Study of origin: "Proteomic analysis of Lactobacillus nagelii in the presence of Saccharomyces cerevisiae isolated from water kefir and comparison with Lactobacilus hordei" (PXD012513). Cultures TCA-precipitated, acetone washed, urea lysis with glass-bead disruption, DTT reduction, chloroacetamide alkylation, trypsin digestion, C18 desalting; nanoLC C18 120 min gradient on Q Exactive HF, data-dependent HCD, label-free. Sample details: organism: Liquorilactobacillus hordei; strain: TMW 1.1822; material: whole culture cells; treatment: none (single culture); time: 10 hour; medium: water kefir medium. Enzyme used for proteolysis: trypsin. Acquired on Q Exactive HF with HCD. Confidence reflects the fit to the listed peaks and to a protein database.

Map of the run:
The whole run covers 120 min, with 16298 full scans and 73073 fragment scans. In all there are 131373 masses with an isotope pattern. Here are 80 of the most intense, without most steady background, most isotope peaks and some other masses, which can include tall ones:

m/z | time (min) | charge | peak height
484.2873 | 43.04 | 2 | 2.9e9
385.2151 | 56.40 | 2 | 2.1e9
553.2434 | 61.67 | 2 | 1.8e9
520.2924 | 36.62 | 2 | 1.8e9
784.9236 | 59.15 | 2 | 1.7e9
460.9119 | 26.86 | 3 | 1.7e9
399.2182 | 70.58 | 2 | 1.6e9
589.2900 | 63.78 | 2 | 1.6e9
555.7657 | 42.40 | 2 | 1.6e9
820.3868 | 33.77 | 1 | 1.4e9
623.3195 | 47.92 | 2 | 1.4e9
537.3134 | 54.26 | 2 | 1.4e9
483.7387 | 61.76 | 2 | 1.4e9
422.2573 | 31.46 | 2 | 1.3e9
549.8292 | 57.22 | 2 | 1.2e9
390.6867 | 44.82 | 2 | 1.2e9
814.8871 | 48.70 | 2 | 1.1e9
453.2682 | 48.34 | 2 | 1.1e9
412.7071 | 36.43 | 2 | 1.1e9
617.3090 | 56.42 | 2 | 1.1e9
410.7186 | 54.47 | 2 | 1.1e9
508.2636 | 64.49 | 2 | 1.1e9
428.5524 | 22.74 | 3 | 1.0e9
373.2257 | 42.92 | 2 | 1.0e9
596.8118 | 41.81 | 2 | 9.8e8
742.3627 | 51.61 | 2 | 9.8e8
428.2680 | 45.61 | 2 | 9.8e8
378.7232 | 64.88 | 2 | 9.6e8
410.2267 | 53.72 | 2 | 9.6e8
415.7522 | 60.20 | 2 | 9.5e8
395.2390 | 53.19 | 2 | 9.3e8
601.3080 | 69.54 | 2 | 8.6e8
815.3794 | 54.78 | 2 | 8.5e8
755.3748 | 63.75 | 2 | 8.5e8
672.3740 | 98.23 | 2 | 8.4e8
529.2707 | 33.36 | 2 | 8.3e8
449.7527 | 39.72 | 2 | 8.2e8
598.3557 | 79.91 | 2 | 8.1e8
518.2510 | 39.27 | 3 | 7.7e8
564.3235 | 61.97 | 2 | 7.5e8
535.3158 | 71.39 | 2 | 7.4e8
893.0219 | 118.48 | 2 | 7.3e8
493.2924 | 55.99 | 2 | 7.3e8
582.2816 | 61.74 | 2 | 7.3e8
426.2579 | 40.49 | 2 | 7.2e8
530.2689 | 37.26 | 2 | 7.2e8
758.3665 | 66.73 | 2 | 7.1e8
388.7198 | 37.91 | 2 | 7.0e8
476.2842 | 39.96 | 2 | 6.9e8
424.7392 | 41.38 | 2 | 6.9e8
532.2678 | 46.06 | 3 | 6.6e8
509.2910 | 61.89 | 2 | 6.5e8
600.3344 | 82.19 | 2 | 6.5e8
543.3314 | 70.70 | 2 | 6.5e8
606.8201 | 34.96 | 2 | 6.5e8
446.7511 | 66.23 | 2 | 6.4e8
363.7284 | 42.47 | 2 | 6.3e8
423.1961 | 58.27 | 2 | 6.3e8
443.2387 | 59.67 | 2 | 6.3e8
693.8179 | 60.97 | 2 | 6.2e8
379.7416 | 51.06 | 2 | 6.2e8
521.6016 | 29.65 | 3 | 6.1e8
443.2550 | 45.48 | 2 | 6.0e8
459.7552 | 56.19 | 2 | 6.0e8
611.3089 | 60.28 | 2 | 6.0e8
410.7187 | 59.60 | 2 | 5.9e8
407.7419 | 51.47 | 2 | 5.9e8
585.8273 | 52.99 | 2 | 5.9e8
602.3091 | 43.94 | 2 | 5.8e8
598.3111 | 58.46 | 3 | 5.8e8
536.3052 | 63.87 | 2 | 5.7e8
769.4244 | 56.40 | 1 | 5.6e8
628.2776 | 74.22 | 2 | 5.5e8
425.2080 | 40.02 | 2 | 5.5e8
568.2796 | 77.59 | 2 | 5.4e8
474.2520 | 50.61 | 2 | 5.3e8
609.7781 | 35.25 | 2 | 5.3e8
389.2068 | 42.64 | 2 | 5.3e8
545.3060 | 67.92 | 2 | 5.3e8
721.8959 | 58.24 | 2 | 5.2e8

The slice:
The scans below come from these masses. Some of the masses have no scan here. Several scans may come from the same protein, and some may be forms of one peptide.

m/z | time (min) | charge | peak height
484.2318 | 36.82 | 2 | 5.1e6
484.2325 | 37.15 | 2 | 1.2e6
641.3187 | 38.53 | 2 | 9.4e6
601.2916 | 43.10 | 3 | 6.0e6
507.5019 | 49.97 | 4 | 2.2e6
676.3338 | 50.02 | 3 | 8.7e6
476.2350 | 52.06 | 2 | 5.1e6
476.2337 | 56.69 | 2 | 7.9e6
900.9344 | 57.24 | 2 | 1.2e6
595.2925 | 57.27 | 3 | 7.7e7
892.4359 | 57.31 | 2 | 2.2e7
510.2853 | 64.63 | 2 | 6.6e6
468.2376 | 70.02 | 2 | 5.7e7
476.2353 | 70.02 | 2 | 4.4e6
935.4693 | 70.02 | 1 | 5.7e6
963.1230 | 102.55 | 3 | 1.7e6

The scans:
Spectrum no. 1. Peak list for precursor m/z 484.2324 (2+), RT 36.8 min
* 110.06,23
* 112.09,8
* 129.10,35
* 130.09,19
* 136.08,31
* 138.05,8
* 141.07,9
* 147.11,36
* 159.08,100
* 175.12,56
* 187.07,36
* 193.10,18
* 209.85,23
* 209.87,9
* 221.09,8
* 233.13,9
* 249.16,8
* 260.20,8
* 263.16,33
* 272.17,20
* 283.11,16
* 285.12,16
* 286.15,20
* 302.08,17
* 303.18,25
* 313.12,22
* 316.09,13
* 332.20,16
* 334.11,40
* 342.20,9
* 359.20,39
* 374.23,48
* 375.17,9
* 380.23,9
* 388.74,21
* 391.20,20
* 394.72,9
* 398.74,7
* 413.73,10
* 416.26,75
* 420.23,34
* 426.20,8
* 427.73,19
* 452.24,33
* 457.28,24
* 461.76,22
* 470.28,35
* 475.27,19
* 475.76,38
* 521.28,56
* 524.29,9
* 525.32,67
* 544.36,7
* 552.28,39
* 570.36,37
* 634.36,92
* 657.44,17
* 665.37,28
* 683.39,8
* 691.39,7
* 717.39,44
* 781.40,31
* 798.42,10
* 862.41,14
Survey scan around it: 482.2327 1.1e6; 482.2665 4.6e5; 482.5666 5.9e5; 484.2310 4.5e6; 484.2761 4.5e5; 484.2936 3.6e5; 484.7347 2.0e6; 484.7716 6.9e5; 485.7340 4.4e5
Rank 1: DAM(+15.99)IM(+15.99)NLK - firm, 99%
Source protein: PTS fructose transporter subunit IIC (BSQ49_00330, A0A3Q8CXR2, Liquorilactobacillus hordei)
Fragment matches: {"a2": 159.08, "y5": 634.36, "y4": 521.28, "y3": 374.23, "y6-64": 717.39, "b3": 334.11, "y6-64(2+)": 359.20, "y5-64": 570.36, "b2": 187.07, "y1": 147.11, "y1-18": 129.10, "precursor-64(2+)": 452.24, "y6": 781.40, "y4-64": 457.28, "y6(2+)": 391.20, "y1-17": 130.09, "b3-18": 316.09, "int IM(+15.99)N": 375.17, "y2": 260.20}

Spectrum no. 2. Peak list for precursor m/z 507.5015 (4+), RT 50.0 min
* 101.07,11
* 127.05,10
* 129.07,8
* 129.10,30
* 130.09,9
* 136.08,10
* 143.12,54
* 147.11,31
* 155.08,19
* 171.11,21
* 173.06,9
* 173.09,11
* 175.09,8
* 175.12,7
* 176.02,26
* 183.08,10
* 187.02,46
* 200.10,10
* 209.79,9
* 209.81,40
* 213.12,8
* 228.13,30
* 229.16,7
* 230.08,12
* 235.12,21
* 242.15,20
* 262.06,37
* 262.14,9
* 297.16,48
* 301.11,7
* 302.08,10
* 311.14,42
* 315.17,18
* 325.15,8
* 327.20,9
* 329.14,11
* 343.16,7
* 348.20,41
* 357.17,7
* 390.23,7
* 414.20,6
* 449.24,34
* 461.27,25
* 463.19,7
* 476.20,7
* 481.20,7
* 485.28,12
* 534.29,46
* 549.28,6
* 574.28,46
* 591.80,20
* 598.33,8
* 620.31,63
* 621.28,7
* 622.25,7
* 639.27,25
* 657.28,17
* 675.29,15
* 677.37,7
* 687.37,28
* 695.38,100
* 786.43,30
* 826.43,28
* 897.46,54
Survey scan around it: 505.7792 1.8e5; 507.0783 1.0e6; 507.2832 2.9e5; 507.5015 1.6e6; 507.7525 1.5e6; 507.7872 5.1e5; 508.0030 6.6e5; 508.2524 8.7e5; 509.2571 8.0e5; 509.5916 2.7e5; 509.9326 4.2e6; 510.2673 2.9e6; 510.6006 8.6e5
Rank 1: EAQSTTGIGDGIAMPHAKDK - firm, 99%
Source protein: PTS fructose transporter subunit IIC (BSQ49_00330, A0A3Q8CXR2, Liquorilactobacillus hordei)
Fragment matches: {"y6": 695.38, "y12(2+)": 620.31, "int GI-28": 143.12, "y8": 897.46, "y10(2+)": 534.29, "b3-18": 311.14, "y6(2+)": 348.20, "y8(2+)": 449.24, "y1": 147.11, "y1-18": 129.10, "int GIG": 228.13, "y7": 826.43, "y4": 461.27, "int PH": 235.12, "int GI": 171.11, "int GIA": 242.15, "y11(2+)": 591.80, "int AKD": 315.17, "b7-18": 657.28, "b7": 675.29, "int GDG": 230.08, "a2": 173.09, "b3": 329.14, "immonium Q": 101.07, "b2-18": 183.08, "int AQ": 200.10, "y1-17": 130.09, "y2": 262.14, "int GD": 173.06, "y5": 598.33, "int GIGD": 343.16, "y6-18": 677.37, "y3": 390.23, "int PHAKD": 549.28}

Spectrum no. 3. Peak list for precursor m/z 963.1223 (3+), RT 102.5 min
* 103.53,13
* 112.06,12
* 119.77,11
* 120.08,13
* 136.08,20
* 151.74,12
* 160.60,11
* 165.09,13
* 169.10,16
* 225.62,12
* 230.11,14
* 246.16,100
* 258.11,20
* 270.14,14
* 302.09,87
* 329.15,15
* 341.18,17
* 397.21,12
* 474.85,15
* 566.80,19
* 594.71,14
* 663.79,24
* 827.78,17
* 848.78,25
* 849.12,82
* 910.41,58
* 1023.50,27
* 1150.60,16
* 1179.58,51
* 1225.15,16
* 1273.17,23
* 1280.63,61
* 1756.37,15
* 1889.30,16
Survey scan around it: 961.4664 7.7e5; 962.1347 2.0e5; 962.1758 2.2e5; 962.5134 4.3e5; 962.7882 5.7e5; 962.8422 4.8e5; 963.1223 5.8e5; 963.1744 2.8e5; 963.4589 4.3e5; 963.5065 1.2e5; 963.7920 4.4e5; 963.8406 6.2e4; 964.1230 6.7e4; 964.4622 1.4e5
Rank 1: QEAIDEMVHQYYVTGVINDEELYK isolated at M+1 - good, 90%
Source protein: PTS fructose transporter subunit IIC (BSQ49_00330, A0A3Q8CXR2, Liquorilactobacillus hordei)
Fragment matches: {"y11": 1280.63, "y7": 910.41, "y10": 1179.58, "y8": 1023.50, "b11-18(2+)": 663.79, "immonium Y": 136.08, "b2": 258.11, "y5(2+)": 341.18, "b3": 329.15, "a2": 230.11}

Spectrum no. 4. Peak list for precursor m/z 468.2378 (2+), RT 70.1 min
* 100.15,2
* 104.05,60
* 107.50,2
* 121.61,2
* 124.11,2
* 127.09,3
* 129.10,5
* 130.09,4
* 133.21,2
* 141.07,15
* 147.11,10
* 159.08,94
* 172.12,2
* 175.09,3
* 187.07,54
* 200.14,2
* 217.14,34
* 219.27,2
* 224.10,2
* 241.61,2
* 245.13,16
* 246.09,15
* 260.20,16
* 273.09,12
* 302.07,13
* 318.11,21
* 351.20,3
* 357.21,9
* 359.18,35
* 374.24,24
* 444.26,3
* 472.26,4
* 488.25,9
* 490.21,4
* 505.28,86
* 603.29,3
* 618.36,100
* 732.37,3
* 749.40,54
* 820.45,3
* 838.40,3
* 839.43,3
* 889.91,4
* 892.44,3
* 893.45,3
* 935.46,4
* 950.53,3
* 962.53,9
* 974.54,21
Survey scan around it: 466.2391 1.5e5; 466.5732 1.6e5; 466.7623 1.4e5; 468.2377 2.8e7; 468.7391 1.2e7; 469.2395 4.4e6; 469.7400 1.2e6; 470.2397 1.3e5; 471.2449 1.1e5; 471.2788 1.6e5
Against scan 1, the neutral mass is about 31.99 Da lighter. Recurring here: scan 1's b2, y1, y2 and y3. Moved by the same mass: scan 1's y6 to 749.40.
Rank 1: DAMIMNLK - firm, 99%
Source protein: PTS fructose transporter subunit IIC (BSQ49_00330, A0A3Q8CXR2, Liquorilactobacillus hordei)
Fragment matches: {"y5": 618.36, "a2": 159.08, "y4": 505.28, "immonium M": 104.05, "b2": 187.07, "y6": 749.40, "int IMN": 359.18, "int MI-28": 217.14, "y3": 374.24, "b3": 318.11, "int MI": 245.13, "y2": 260.20, "int MN": 246.09, "y1": 147.11, "y3-17": 357.21, "y4-17": 488.25, "y1-18": 129.10, "int MIMN": 490.21, "y1-17": 130.09, "int IMNL": 472.26, "y7": 820.45}

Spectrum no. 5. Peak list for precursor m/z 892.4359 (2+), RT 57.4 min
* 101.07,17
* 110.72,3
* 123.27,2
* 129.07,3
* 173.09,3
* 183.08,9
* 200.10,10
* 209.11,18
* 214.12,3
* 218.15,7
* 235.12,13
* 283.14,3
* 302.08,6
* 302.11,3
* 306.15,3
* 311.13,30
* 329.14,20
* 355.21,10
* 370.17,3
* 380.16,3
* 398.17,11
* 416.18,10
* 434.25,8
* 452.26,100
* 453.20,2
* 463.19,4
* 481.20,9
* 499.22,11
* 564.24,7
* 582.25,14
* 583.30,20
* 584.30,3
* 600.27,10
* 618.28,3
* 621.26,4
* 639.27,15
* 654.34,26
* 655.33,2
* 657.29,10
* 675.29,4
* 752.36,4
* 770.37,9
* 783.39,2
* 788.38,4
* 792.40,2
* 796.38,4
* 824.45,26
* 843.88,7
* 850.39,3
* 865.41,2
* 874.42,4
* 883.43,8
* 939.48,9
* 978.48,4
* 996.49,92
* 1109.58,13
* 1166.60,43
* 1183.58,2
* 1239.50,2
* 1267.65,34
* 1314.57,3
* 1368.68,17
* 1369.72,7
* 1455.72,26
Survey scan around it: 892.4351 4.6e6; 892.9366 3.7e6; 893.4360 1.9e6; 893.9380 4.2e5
Compared with scan 2, this peptide measures about 243.12 Da lighter. Shared peaks include scan 2's b3 and b7. Moved by the same mass: that scan's y4 to 218.15 (y2 here), y5 to 355.21 (y3 here), y6 to 452.26 (y4 here), y7 to 583.30 (y5 here), y8 to 654.34 (y6 here).
Rank 1: EAQSTTGIGDGIAMPHAK - firm, 99%
Source protein: PTS fructose transporter subunit IIC (BSQ49_00330, A0A3Q8CXR2, Liquorilactobacillus hordei)
Fragment matches: {"y4": 452.26, "y10": 996.49, "y12": 1166.60, "y13": 1267.65, "b3-18": 311.13, "y6": 654.34, "y15": 1455.72, "y8": 824.45, "b3": 329.14, "y5": 583.30, "y14": 1368.68, "immonium Q": 101.07, "y11": 1109.58, "int PH": 235.12, "b4-18": 398.17, "b5-18": 499.22, "b6-18": 600.27, "b7-18": 657.29, "int AQ": 200.10, "y3": 355.21, "b4": 416.18, "y9": 939.48, "b8-18": 770.37, "b2-18": 183.08, "precursor-18(2+)": 883.43, "y4-18": 434.25, "y2": 218.15, "b7": 675.29, "y10-18": 978.48, "b8": 788.38, "a2": 173.09, "b6": 618.28, "int PHA": 306.15, "y16(2+)": 792.40, "y16-18(2+)": 783.39, "b13-18": 1183.58}

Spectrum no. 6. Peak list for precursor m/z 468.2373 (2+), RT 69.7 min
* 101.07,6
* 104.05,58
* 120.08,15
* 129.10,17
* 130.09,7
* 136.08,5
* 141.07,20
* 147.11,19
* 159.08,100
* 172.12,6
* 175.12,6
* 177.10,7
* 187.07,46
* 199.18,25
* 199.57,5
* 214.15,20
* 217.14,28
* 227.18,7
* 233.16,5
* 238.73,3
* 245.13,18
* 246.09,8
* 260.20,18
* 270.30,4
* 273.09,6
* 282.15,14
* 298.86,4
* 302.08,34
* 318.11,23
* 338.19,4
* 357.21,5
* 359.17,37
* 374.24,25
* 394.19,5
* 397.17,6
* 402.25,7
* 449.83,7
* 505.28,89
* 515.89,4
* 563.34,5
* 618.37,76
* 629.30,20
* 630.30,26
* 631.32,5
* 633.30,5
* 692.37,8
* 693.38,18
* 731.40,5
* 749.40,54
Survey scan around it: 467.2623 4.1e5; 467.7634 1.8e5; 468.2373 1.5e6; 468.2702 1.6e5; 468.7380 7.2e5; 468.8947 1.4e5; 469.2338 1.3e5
The same precursor as scan 4 and at about the same time. The peaks in common include that scan's b2, b3, y1, y2, y3, y4, y5 and y6.
Rank 1: DAMIMNLK - firm, 99%
Source protein: PTS fructose transporter subunit IIC (BSQ49_00330, A0A3Q8CXR2, Liquorilactobacillus hordei)
Fragment matches: {"a2": 159.08, "y4": 505.28, "y5": 618.37, "immonium M": 104.05, "y6": 749.40, "b2": 187.07, "int IMN": 359.17, "int MI-28": 217.14, "y3": 374.24, "b3": 318.11, "y1": 147.11, "int MI": 245.13, "y2": 260.20, "y1-18": 129.10, "int MN": 246.09, "y1-17": 130.09}

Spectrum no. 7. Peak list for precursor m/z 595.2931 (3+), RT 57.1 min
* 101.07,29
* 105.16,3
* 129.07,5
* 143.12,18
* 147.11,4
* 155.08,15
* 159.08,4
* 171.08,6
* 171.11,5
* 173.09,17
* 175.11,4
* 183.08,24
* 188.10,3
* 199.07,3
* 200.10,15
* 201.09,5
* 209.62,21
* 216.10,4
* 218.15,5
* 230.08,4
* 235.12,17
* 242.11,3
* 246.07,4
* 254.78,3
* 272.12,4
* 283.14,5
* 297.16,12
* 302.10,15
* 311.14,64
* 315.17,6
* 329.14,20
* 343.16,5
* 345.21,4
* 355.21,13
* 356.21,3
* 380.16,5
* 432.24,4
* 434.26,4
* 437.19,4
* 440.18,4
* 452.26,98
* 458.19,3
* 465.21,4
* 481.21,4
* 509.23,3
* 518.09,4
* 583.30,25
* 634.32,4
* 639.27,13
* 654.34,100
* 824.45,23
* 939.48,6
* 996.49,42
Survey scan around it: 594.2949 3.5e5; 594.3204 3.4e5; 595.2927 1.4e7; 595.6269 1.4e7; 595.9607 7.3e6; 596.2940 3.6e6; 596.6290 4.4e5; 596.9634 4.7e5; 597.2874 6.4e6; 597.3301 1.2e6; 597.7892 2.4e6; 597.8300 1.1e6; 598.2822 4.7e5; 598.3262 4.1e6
The same neutral mass as scan 5, at another charge and at about the same time. The peaks in common include that scan's y2, y3, y4, y5, y6, y8, y9 and y10.
Rank 1: EAQSTTGIGDGIAMPHAK - firm, 99%
Source protein: PTS fructose transporter subunit IIC (BSQ49_00330, A0A3Q8CXR2, Liquorilactobacillus hordei)
Fragment matches: {"y6": 654.34, "y4": 452.26, "b3-18": 311.14, "y10": 996.49, "immonium Q": 101.07, "y5": 583.30, "b2-18": 183.08, "y8": 824.45, "b3": 329.14, "int GI-28": 143.12, "int PH": 235.12, "a2": 173.09, "int AQ": 200.10, "y3": 355.21, "y9": 939.48, "int GIGD": 343.16, "y2": 218.15, "b2": 201.09, "int GI": 171.11, "int GDG": 230.08, "int TG": 159.08, "int AMPH": 437.19, "int QS": 216.10, "y13(2+)": 634.32, "y1": 147.11, "int QS-28": 188.10}

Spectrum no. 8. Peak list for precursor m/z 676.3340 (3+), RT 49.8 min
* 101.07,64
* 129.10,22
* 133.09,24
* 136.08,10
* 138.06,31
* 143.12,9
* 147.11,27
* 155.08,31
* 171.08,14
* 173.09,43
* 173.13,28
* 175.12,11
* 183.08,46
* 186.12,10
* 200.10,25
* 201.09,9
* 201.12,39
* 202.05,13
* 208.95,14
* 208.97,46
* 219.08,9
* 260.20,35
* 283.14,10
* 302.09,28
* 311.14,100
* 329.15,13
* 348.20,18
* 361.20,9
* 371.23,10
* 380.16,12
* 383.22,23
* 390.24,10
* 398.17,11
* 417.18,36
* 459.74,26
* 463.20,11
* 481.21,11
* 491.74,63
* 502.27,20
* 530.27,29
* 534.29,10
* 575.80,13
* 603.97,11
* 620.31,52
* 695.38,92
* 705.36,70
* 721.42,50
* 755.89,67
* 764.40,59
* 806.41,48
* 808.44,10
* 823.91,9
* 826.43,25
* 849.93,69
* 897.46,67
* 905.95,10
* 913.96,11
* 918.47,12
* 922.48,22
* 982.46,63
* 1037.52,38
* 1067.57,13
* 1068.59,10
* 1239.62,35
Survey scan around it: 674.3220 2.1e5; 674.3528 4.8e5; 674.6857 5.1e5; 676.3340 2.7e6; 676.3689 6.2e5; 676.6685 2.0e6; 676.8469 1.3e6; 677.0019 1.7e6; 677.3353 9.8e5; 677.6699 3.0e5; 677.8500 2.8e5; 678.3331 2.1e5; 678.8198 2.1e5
Same neutral mass as scan 2, in a different charge state and at about the same time. The peaks in common include that scan's y1, y3, y6, y6(2+), y7, y8, y10(2+) and y12(2+).
Rank 1: EAQSTTGIGDGIAMPHAKDK - firm, 99%
Source protein: PTS fructose transporter subunit IIC (BSQ49_00330, A0A3Q8CXR2, Liquorilactobacillus hordei)
Fragment matches: {"b3-18": 311.14, "y6": 695.38, "y14(2+)": 705.36, "y17(2+)": 849.93, "y15(2+)": 755.89, "y8": 897.46, "immonium Q": 101.07, "y12(2+)": 620.31, "y16(2+)": 806.41, "b2-18": 183.08, "a2": 173.09, "y12": 1239.62, "y1": 147.11, "y7": 826.43, "int AQ": 200.10, "y1-18": 129.10, "y6(2+)": 348.20, "b3": 329.15, "y10": 1067.57, "b4-18": 398.17, "y18(2+)": 913.96, "y10(2+)": 534.29, "y3": 390.24, "b2": 201.09}

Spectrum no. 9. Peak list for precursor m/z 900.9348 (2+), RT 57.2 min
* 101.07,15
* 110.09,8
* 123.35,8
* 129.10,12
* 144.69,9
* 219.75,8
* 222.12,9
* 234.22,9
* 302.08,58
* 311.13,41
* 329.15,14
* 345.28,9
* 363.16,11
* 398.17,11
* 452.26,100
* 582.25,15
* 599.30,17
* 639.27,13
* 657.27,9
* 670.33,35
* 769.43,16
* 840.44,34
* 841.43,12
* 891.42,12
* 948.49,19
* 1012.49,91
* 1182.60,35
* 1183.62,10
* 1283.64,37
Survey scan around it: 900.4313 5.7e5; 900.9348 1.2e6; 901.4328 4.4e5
Rank 1: EAQSTTGIGDGIAM(+15.99)PHAK isolated at M+1 - good, 90%
Source protein: PTS fructose transporter subunit IIC (BSQ49_00330, A0A3Q8CXR2, Liquorilactobacillus hordei)
Fragment matches: {"y4": 452.26, "y10": 1012.49, "b3-18": 311.13, "y13": 1283.64, "y6": 670.33, "y12": 1182.60, "y8": 840.44, "y10-64": 948.49, "y5": 599.30, "immonium Q": 101.07, "b3": 329.15, "y1-18": 129.10, "precursor-18(2+)": 891.42, "b4-18": 398.17}

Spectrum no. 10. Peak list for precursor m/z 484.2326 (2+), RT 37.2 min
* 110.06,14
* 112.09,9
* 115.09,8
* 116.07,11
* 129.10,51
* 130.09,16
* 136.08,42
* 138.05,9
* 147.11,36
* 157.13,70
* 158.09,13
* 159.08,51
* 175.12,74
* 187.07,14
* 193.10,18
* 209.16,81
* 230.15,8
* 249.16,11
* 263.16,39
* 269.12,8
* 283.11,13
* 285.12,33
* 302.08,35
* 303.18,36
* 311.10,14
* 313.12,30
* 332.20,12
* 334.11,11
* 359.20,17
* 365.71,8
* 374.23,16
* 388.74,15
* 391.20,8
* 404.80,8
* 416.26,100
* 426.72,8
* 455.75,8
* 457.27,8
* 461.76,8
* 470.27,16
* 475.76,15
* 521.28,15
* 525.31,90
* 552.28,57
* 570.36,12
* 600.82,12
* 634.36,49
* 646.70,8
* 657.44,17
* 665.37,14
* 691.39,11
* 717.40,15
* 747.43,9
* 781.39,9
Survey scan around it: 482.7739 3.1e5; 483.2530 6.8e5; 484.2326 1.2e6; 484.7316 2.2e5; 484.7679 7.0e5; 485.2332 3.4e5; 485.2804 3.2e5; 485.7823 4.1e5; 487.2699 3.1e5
The same precursor as scan 1 and at about the same time. The peaks in common include that scan's b2, b3, y1, y3, y4, y5, y6 and y6(2+).
Rank 1: DAM(+15.99)IM(+15.99)NLK - firm, 99%
Source protein: PTS fructose transporter subunit IIC (BSQ49_00330, A0A3Q8CXR2, Liquorilactobacillus hordei)
Fragment matches: {"y1-18": 129.10, "a2": 159.08, "y5": 634.36, "y1": 147.11, "y6-64(2+)": 359.20, "y1-17": 130.09, "y3": 374.23, "y4": 521.28, "y6-64": 717.40, "b2": 187.07, "y5-64": 570.36, "b3": 334.11, "y6": 781.39, "y7(2+)": 426.72, "y6(2+)": 391.20}

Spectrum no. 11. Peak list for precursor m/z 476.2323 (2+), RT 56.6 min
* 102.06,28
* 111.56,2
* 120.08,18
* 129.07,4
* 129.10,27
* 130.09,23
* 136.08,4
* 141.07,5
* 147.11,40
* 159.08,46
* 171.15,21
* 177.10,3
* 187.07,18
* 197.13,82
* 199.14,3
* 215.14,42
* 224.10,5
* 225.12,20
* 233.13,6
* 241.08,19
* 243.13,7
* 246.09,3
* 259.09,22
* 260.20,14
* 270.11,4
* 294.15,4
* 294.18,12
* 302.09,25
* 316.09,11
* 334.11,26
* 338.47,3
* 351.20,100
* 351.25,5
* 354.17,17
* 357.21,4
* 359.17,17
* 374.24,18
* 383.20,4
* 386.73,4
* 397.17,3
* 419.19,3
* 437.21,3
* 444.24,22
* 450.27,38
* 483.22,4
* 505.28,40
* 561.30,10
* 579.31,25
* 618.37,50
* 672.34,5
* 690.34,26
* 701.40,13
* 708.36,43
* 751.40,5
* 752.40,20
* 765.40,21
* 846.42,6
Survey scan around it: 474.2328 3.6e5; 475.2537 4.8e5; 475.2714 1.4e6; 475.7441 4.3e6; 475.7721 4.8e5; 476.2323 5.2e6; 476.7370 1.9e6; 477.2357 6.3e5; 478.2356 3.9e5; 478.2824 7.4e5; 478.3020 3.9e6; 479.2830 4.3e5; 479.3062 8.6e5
Compared with scan 1, the neutral mass is about 16.00 Da lighter. The peaks in common include scan 1's b2, b3, y1, y2 and y3. Moved by the same mass, divided by the ion's charge: that scan's y4 to 505.28, y5 to 618.37, y6 to 765.40, y6(2+) to 383.20.
Rank 1: DAM(+15.99)IMNLK - good, 90%
Source protein: PTS fructose transporter subunit IIC (BSQ49_00330, A0A3Q8CXR2, Liquorilactobacillus hordei)
Fragment matches: {"y5": 618.37, "a2": 159.08, "y4": 505.28, "y1": 147.11, "y1-18": 129.10, "b3": 334.11, "y1-17": 130.09, "precursor-64(2+)": 444.24, "y6": 765.40, "b2": 187.07, "y3": 374.24, "int IMN": 359.17, "y2": 260.20, "y6-64": 701.40, "b3-18": 316.09, "b3-64": 270.11, "y3-17": 357.21, "y6(2+)": 383.20}
Likely co-fragmented peptide: ELEEVGFK [z=2] - b2 243.13, y2 294.18, y3 351.20, y4 450.27, y5 579.31, y6 708.36

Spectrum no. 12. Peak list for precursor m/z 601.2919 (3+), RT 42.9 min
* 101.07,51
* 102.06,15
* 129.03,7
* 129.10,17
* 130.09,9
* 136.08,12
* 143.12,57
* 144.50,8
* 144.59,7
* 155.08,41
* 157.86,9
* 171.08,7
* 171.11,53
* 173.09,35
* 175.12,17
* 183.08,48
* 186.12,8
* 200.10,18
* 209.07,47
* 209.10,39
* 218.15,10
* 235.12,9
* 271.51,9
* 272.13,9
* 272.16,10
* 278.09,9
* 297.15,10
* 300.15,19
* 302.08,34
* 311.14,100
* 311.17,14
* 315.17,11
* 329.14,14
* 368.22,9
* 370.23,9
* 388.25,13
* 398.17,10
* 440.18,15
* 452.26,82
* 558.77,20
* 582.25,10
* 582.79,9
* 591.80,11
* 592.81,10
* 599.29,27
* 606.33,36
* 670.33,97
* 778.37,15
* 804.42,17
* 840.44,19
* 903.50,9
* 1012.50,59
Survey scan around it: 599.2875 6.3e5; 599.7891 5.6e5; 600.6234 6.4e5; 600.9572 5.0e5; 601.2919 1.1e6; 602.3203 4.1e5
Rank 1: EAQSTTGIGDGIAM(+15.99)PHAK isolated at M+2 - good, 90%
Source protein: PTS fructose transporter subunit IIC (BSQ49_00330, A0A3Q8CXR2, Liquorilactobacillus hordei)
Fragment matches: {"b3-18": 311.14, "y6": 670.33, "y4": 452.26, "y10": 1012.50, "int GI-28": 143.12, "int GI": 171.11, "immonium Q": 101.07, "b2-18": 183.08, "y6-64": 606.33, "a2": 173.09, "y5": 599.29, "y8": 840.44, "y5(2+)": 300.15, "int AQ": 200.10, "y1-18": 129.10, "a1": 102.06, "b3": 329.14, "y12(2+)": 591.80, "y2": 218.15, "int TGI": 272.16, "b4-18": 398.17, "y12-18(2+)": 582.79, "int PH": 235.12, "y1-17": 130.09}

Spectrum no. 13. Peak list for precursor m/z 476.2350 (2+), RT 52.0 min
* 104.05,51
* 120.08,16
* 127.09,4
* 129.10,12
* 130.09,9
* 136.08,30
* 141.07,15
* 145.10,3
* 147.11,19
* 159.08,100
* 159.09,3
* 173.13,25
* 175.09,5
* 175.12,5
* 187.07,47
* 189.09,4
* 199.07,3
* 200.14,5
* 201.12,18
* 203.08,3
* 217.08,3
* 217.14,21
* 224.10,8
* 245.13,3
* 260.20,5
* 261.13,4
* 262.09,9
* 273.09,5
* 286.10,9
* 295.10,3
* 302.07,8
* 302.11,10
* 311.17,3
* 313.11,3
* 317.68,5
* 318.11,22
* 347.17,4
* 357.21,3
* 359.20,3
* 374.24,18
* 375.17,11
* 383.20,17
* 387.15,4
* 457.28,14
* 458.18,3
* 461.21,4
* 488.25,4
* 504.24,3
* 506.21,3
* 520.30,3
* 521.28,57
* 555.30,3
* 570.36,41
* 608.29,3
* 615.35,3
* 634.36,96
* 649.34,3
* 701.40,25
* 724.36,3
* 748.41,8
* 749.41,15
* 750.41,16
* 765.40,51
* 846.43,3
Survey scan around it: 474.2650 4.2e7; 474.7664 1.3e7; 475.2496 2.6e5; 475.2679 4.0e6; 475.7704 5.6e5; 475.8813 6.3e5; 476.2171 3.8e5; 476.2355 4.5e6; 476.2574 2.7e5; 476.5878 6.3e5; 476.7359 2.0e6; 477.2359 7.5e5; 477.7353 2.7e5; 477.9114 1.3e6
The same precursor as scan 11, but 5 min earlier. A modification may sit on another residue here, which would move the fragments between the two sites. The peaks in common include scan 11's b2, y1, y2, y3, y6 and y6(2+).
Rank 1: DAMIM(+15.99)NLK - firm, 99%
Source protein: PTS fructose transporter subunit IIC (BSQ49_00330, A0A3Q8CXR2, Liquorilactobacillus hordei)
Fragment matches: {"a2": 159.08, "y5": 634.36, "y4": 521.28, "y6": 765.40, "immonium M": 104.05, "b2": 187.07, "y5-64": 570.36, "y6-64": 701.40, "b3": 318.11, "int MI-28": 217.14, "y1": 147.11, "y3": 374.24, "y6(2+)": 383.20, "y4-64": 457.28, "y1-18": 129.10, "int IM(+15.99)N": 375.17, "y1-17": 130.09, "int M(+15.99)N": 262.09, "y2": 260.20, "int AM-28": 175.09, "y5(2+)": 317.68, "int IM(+15.99)NL": 488.25, "int IM(+15.99)": 261.13, "y3-17": 357.21, "int MIM(+15.99)N": 506.21, "y4-17": 504.24, "int AM": 203.08, "int MI": 245.13}

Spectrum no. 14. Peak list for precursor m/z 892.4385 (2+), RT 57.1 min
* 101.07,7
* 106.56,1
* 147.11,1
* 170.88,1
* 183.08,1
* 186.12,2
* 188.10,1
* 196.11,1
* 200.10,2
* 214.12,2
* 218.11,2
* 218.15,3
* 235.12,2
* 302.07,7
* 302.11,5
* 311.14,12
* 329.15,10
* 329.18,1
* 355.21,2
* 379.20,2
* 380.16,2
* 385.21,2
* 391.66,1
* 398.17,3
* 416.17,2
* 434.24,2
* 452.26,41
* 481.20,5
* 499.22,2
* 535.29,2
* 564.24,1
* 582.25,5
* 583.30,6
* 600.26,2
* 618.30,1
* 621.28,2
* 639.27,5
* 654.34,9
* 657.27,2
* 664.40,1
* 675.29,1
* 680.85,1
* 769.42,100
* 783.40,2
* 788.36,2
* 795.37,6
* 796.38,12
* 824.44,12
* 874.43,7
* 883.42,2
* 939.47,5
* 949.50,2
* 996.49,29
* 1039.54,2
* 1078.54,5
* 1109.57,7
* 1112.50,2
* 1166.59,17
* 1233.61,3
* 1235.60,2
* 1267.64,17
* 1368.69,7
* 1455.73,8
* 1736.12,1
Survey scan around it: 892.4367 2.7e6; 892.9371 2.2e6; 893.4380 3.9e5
The same neutral mass as scan 7, at another charge and at about the same time. The peaks in common include scan 7's y2, y3, y4, y5, y6, y8, y9 and y10.
Rank 1: EAQSTTGIGDGIAMPHAK - firm, 99%
Source protein: PTS fructose transporter subunit IIC (BSQ49_00330, A0A3Q8CXR2, Liquorilactobacillus hordei)
Fragment matches: {"y4": 452.26, "y10": 996.49, "y12": 1166.59, "y13": 1267.64, "b3-18": 311.14, "y8": 824.44, "b3": 329.15, "y6": 654.34, "y15": 1455.73, "immonium Q": 101.07, "y11": 1109.57, "y14": 1368.69, "y5": 583.30, "y9": 939.47, "b4-18": 398.17, "y2": 218.15, "y3": 355.21, "precursor-18(2+)": 883.42, "b4": 416.17, "b8": 788.36, "b7-18": 657.27, "int PH": 235.12, "y16-18(2+)": 783.40, "b6-18": 600.26, "int AQ": 200.10, "b5-18": 499.22, "b7": 675.29, "b2-18": 183.08, "int TGIG": 329.18, "y1": 147.11}

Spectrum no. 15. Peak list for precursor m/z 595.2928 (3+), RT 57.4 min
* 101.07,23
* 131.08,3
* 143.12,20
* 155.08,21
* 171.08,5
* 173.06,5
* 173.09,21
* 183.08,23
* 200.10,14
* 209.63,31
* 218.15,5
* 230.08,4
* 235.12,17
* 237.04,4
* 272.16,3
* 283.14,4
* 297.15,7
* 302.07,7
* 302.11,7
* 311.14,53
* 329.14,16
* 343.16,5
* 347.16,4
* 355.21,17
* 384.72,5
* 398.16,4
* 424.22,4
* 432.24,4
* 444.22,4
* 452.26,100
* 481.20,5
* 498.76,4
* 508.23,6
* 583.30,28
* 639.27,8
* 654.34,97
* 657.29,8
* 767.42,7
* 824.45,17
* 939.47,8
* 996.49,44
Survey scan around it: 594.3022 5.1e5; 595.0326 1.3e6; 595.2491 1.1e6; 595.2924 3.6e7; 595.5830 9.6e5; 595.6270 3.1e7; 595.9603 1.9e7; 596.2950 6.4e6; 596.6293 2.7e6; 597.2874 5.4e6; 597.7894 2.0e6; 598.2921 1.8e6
Same neutral mass as scan 5, in a different charge state and at about the same time. The peaks in common include that scan's y2, y3, y4, y5, y6, y8, y9 and y10.
Rank 1: EAQSTTGIGDGIAMPHAK - firm, 99%
Source protein: PTS fructose transporter subunit IIC (BSQ49_00330, A0A3Q8CXR2, Liquorilactobacillus hordei)
Fragment matches: {"y4": 452.26, "y6": 654.34, "b3-18": 311.14, "y10": 996.49, "y5": 583.30, "b2-18": 183.08, "immonium Q": 101.07, "a2": 173.09, "y3": 355.21, "y8": 824.45, "int PH": 235.12, "b3": 329.14, "int AQ": 200.10, "y9": 939.47, "b7-18": 657.29, "y7": 767.42, "int GD": 173.06, "y2": 218.15, "int GIGD": 343.16, "int GDG": 230.08, "int STTG": 347.16, "b4-18": 398.16, "y10(2+)": 498.76}

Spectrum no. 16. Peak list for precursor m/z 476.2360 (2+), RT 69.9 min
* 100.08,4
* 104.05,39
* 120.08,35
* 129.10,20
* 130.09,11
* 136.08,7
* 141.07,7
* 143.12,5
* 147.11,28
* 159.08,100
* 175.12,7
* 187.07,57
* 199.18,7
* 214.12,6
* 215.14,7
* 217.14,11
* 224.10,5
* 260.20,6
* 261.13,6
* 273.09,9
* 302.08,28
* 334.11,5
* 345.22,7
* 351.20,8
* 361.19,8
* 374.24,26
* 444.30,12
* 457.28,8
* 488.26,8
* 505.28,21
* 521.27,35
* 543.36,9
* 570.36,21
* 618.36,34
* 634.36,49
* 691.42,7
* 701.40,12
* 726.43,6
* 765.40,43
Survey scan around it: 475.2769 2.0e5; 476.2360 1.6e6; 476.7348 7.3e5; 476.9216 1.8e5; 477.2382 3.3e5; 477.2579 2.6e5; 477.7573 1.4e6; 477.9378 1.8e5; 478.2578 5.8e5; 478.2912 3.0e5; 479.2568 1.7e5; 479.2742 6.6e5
Same precursor as scan 13, but 18 min later. A modification may sit on another residue here, which would move the fragments between the two sites. Recurring here: that scan's b2, y1, y2, y3 and y6.
Rank 1: DAM(+15.99)IMNLK - fair, 80% or DAMIM(+15.99)NLK - speculative, 15%
Source protein: PTS fructose transporter subunit IIC (BSQ49_00330, A0A3Q8CXR2, Liquorilactobacillus hordei)
Fragment matches (first sequence): {"a2": 159.08, "b2": 187.07, "y6": 765.40, "immonium M": 104.05, "y5": 618.36, "y1": 147.11, "y3": 374.24, "y4": 505.28, "y1-18": 129.10, "y6-64": 701.40, "y1-17": 130.09, "y4-17": 488.26, "y2": 260.20, "int M(+15.99)I": 261.13, "b3": 334.11}

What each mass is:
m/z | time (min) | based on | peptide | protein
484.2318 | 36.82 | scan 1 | DAM(+15.99)IM(+15.99)NLK | PTS fructose transporter subunit IIC (A0A3Q8CXR2)
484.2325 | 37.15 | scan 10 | DAM(+15.99)IM(+15.99)NLK | PTS fructose transporter subunit IIC (A0A3Q8CXR2)
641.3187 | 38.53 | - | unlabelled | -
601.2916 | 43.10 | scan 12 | EAQSTTGIGDGIAM(+15.99)PHAK isolated at M+2 | PTS fructose transporter subunit IIC (A0A3Q8CXR2)
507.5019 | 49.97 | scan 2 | EAQSTTGIGDGIAMPHAKDK | PTS fructose transporter subunit IIC (A0A3Q8CXR2)
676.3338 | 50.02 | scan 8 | EAQSTTGIGDGIAMPHAKDK | PTS fructose transporter subunit IIC (A0A3Q8CXR2)
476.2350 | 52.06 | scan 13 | DAMIM(+15.99)NLK | PTS fructose transporter subunit IIC (A0A3Q8CXR2)
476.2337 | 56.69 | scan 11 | DAM(+15.99)IMNLK | PTS fructose transporter subunit IIC (A0A3Q8CXR2)
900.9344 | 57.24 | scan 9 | EAQSTTGIGDGIAM(+15.99)PHAK isolated at M+1 | PTS fructose transporter subunit IIC (A0A3Q8CXR2)
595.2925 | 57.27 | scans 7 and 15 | EAQSTTGIGDGIAMPHAK | PTS fructose transporter subunit IIC (A0A3Q8CXR2)
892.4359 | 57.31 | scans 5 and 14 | EAQSTTGIGDGIAMPHAK | PTS fructose transporter subunit IIC (A0A3Q8CXR2)
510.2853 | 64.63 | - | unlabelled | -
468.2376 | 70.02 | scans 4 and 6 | DAMIMNLK | PTS fructose transporter subunit IIC (A0A3Q8CXR2)
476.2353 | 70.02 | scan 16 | DAM(+15.99)IMNLK (site uncertain) | PTS fructose transporter subunit IIC (A0A3Q8CXR2)
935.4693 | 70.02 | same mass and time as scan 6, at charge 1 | DAMIMNLK | PTS fructose transporter subunit IIC (A0A3Q8CXR2)
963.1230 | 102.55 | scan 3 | QEAIDEMVHQYYVTGVINDEELYK isolated at M+1 | PTS fructose transporter subunit IIC (A0A3Q8CXR2)

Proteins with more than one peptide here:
- Scans 1, 2, 3, 4, 5, 6, 7, 8, 9, 10, 11, 12, 13, 14, 15 and 16: 4 peptides of PTS fructose transporter subunit IIC (BSQ49_00330, A0A3Q8CXR2, Liquorilactobacillus hordei). These scans cover residues 10-17, 22-45 and 52-71 of its 649 residues.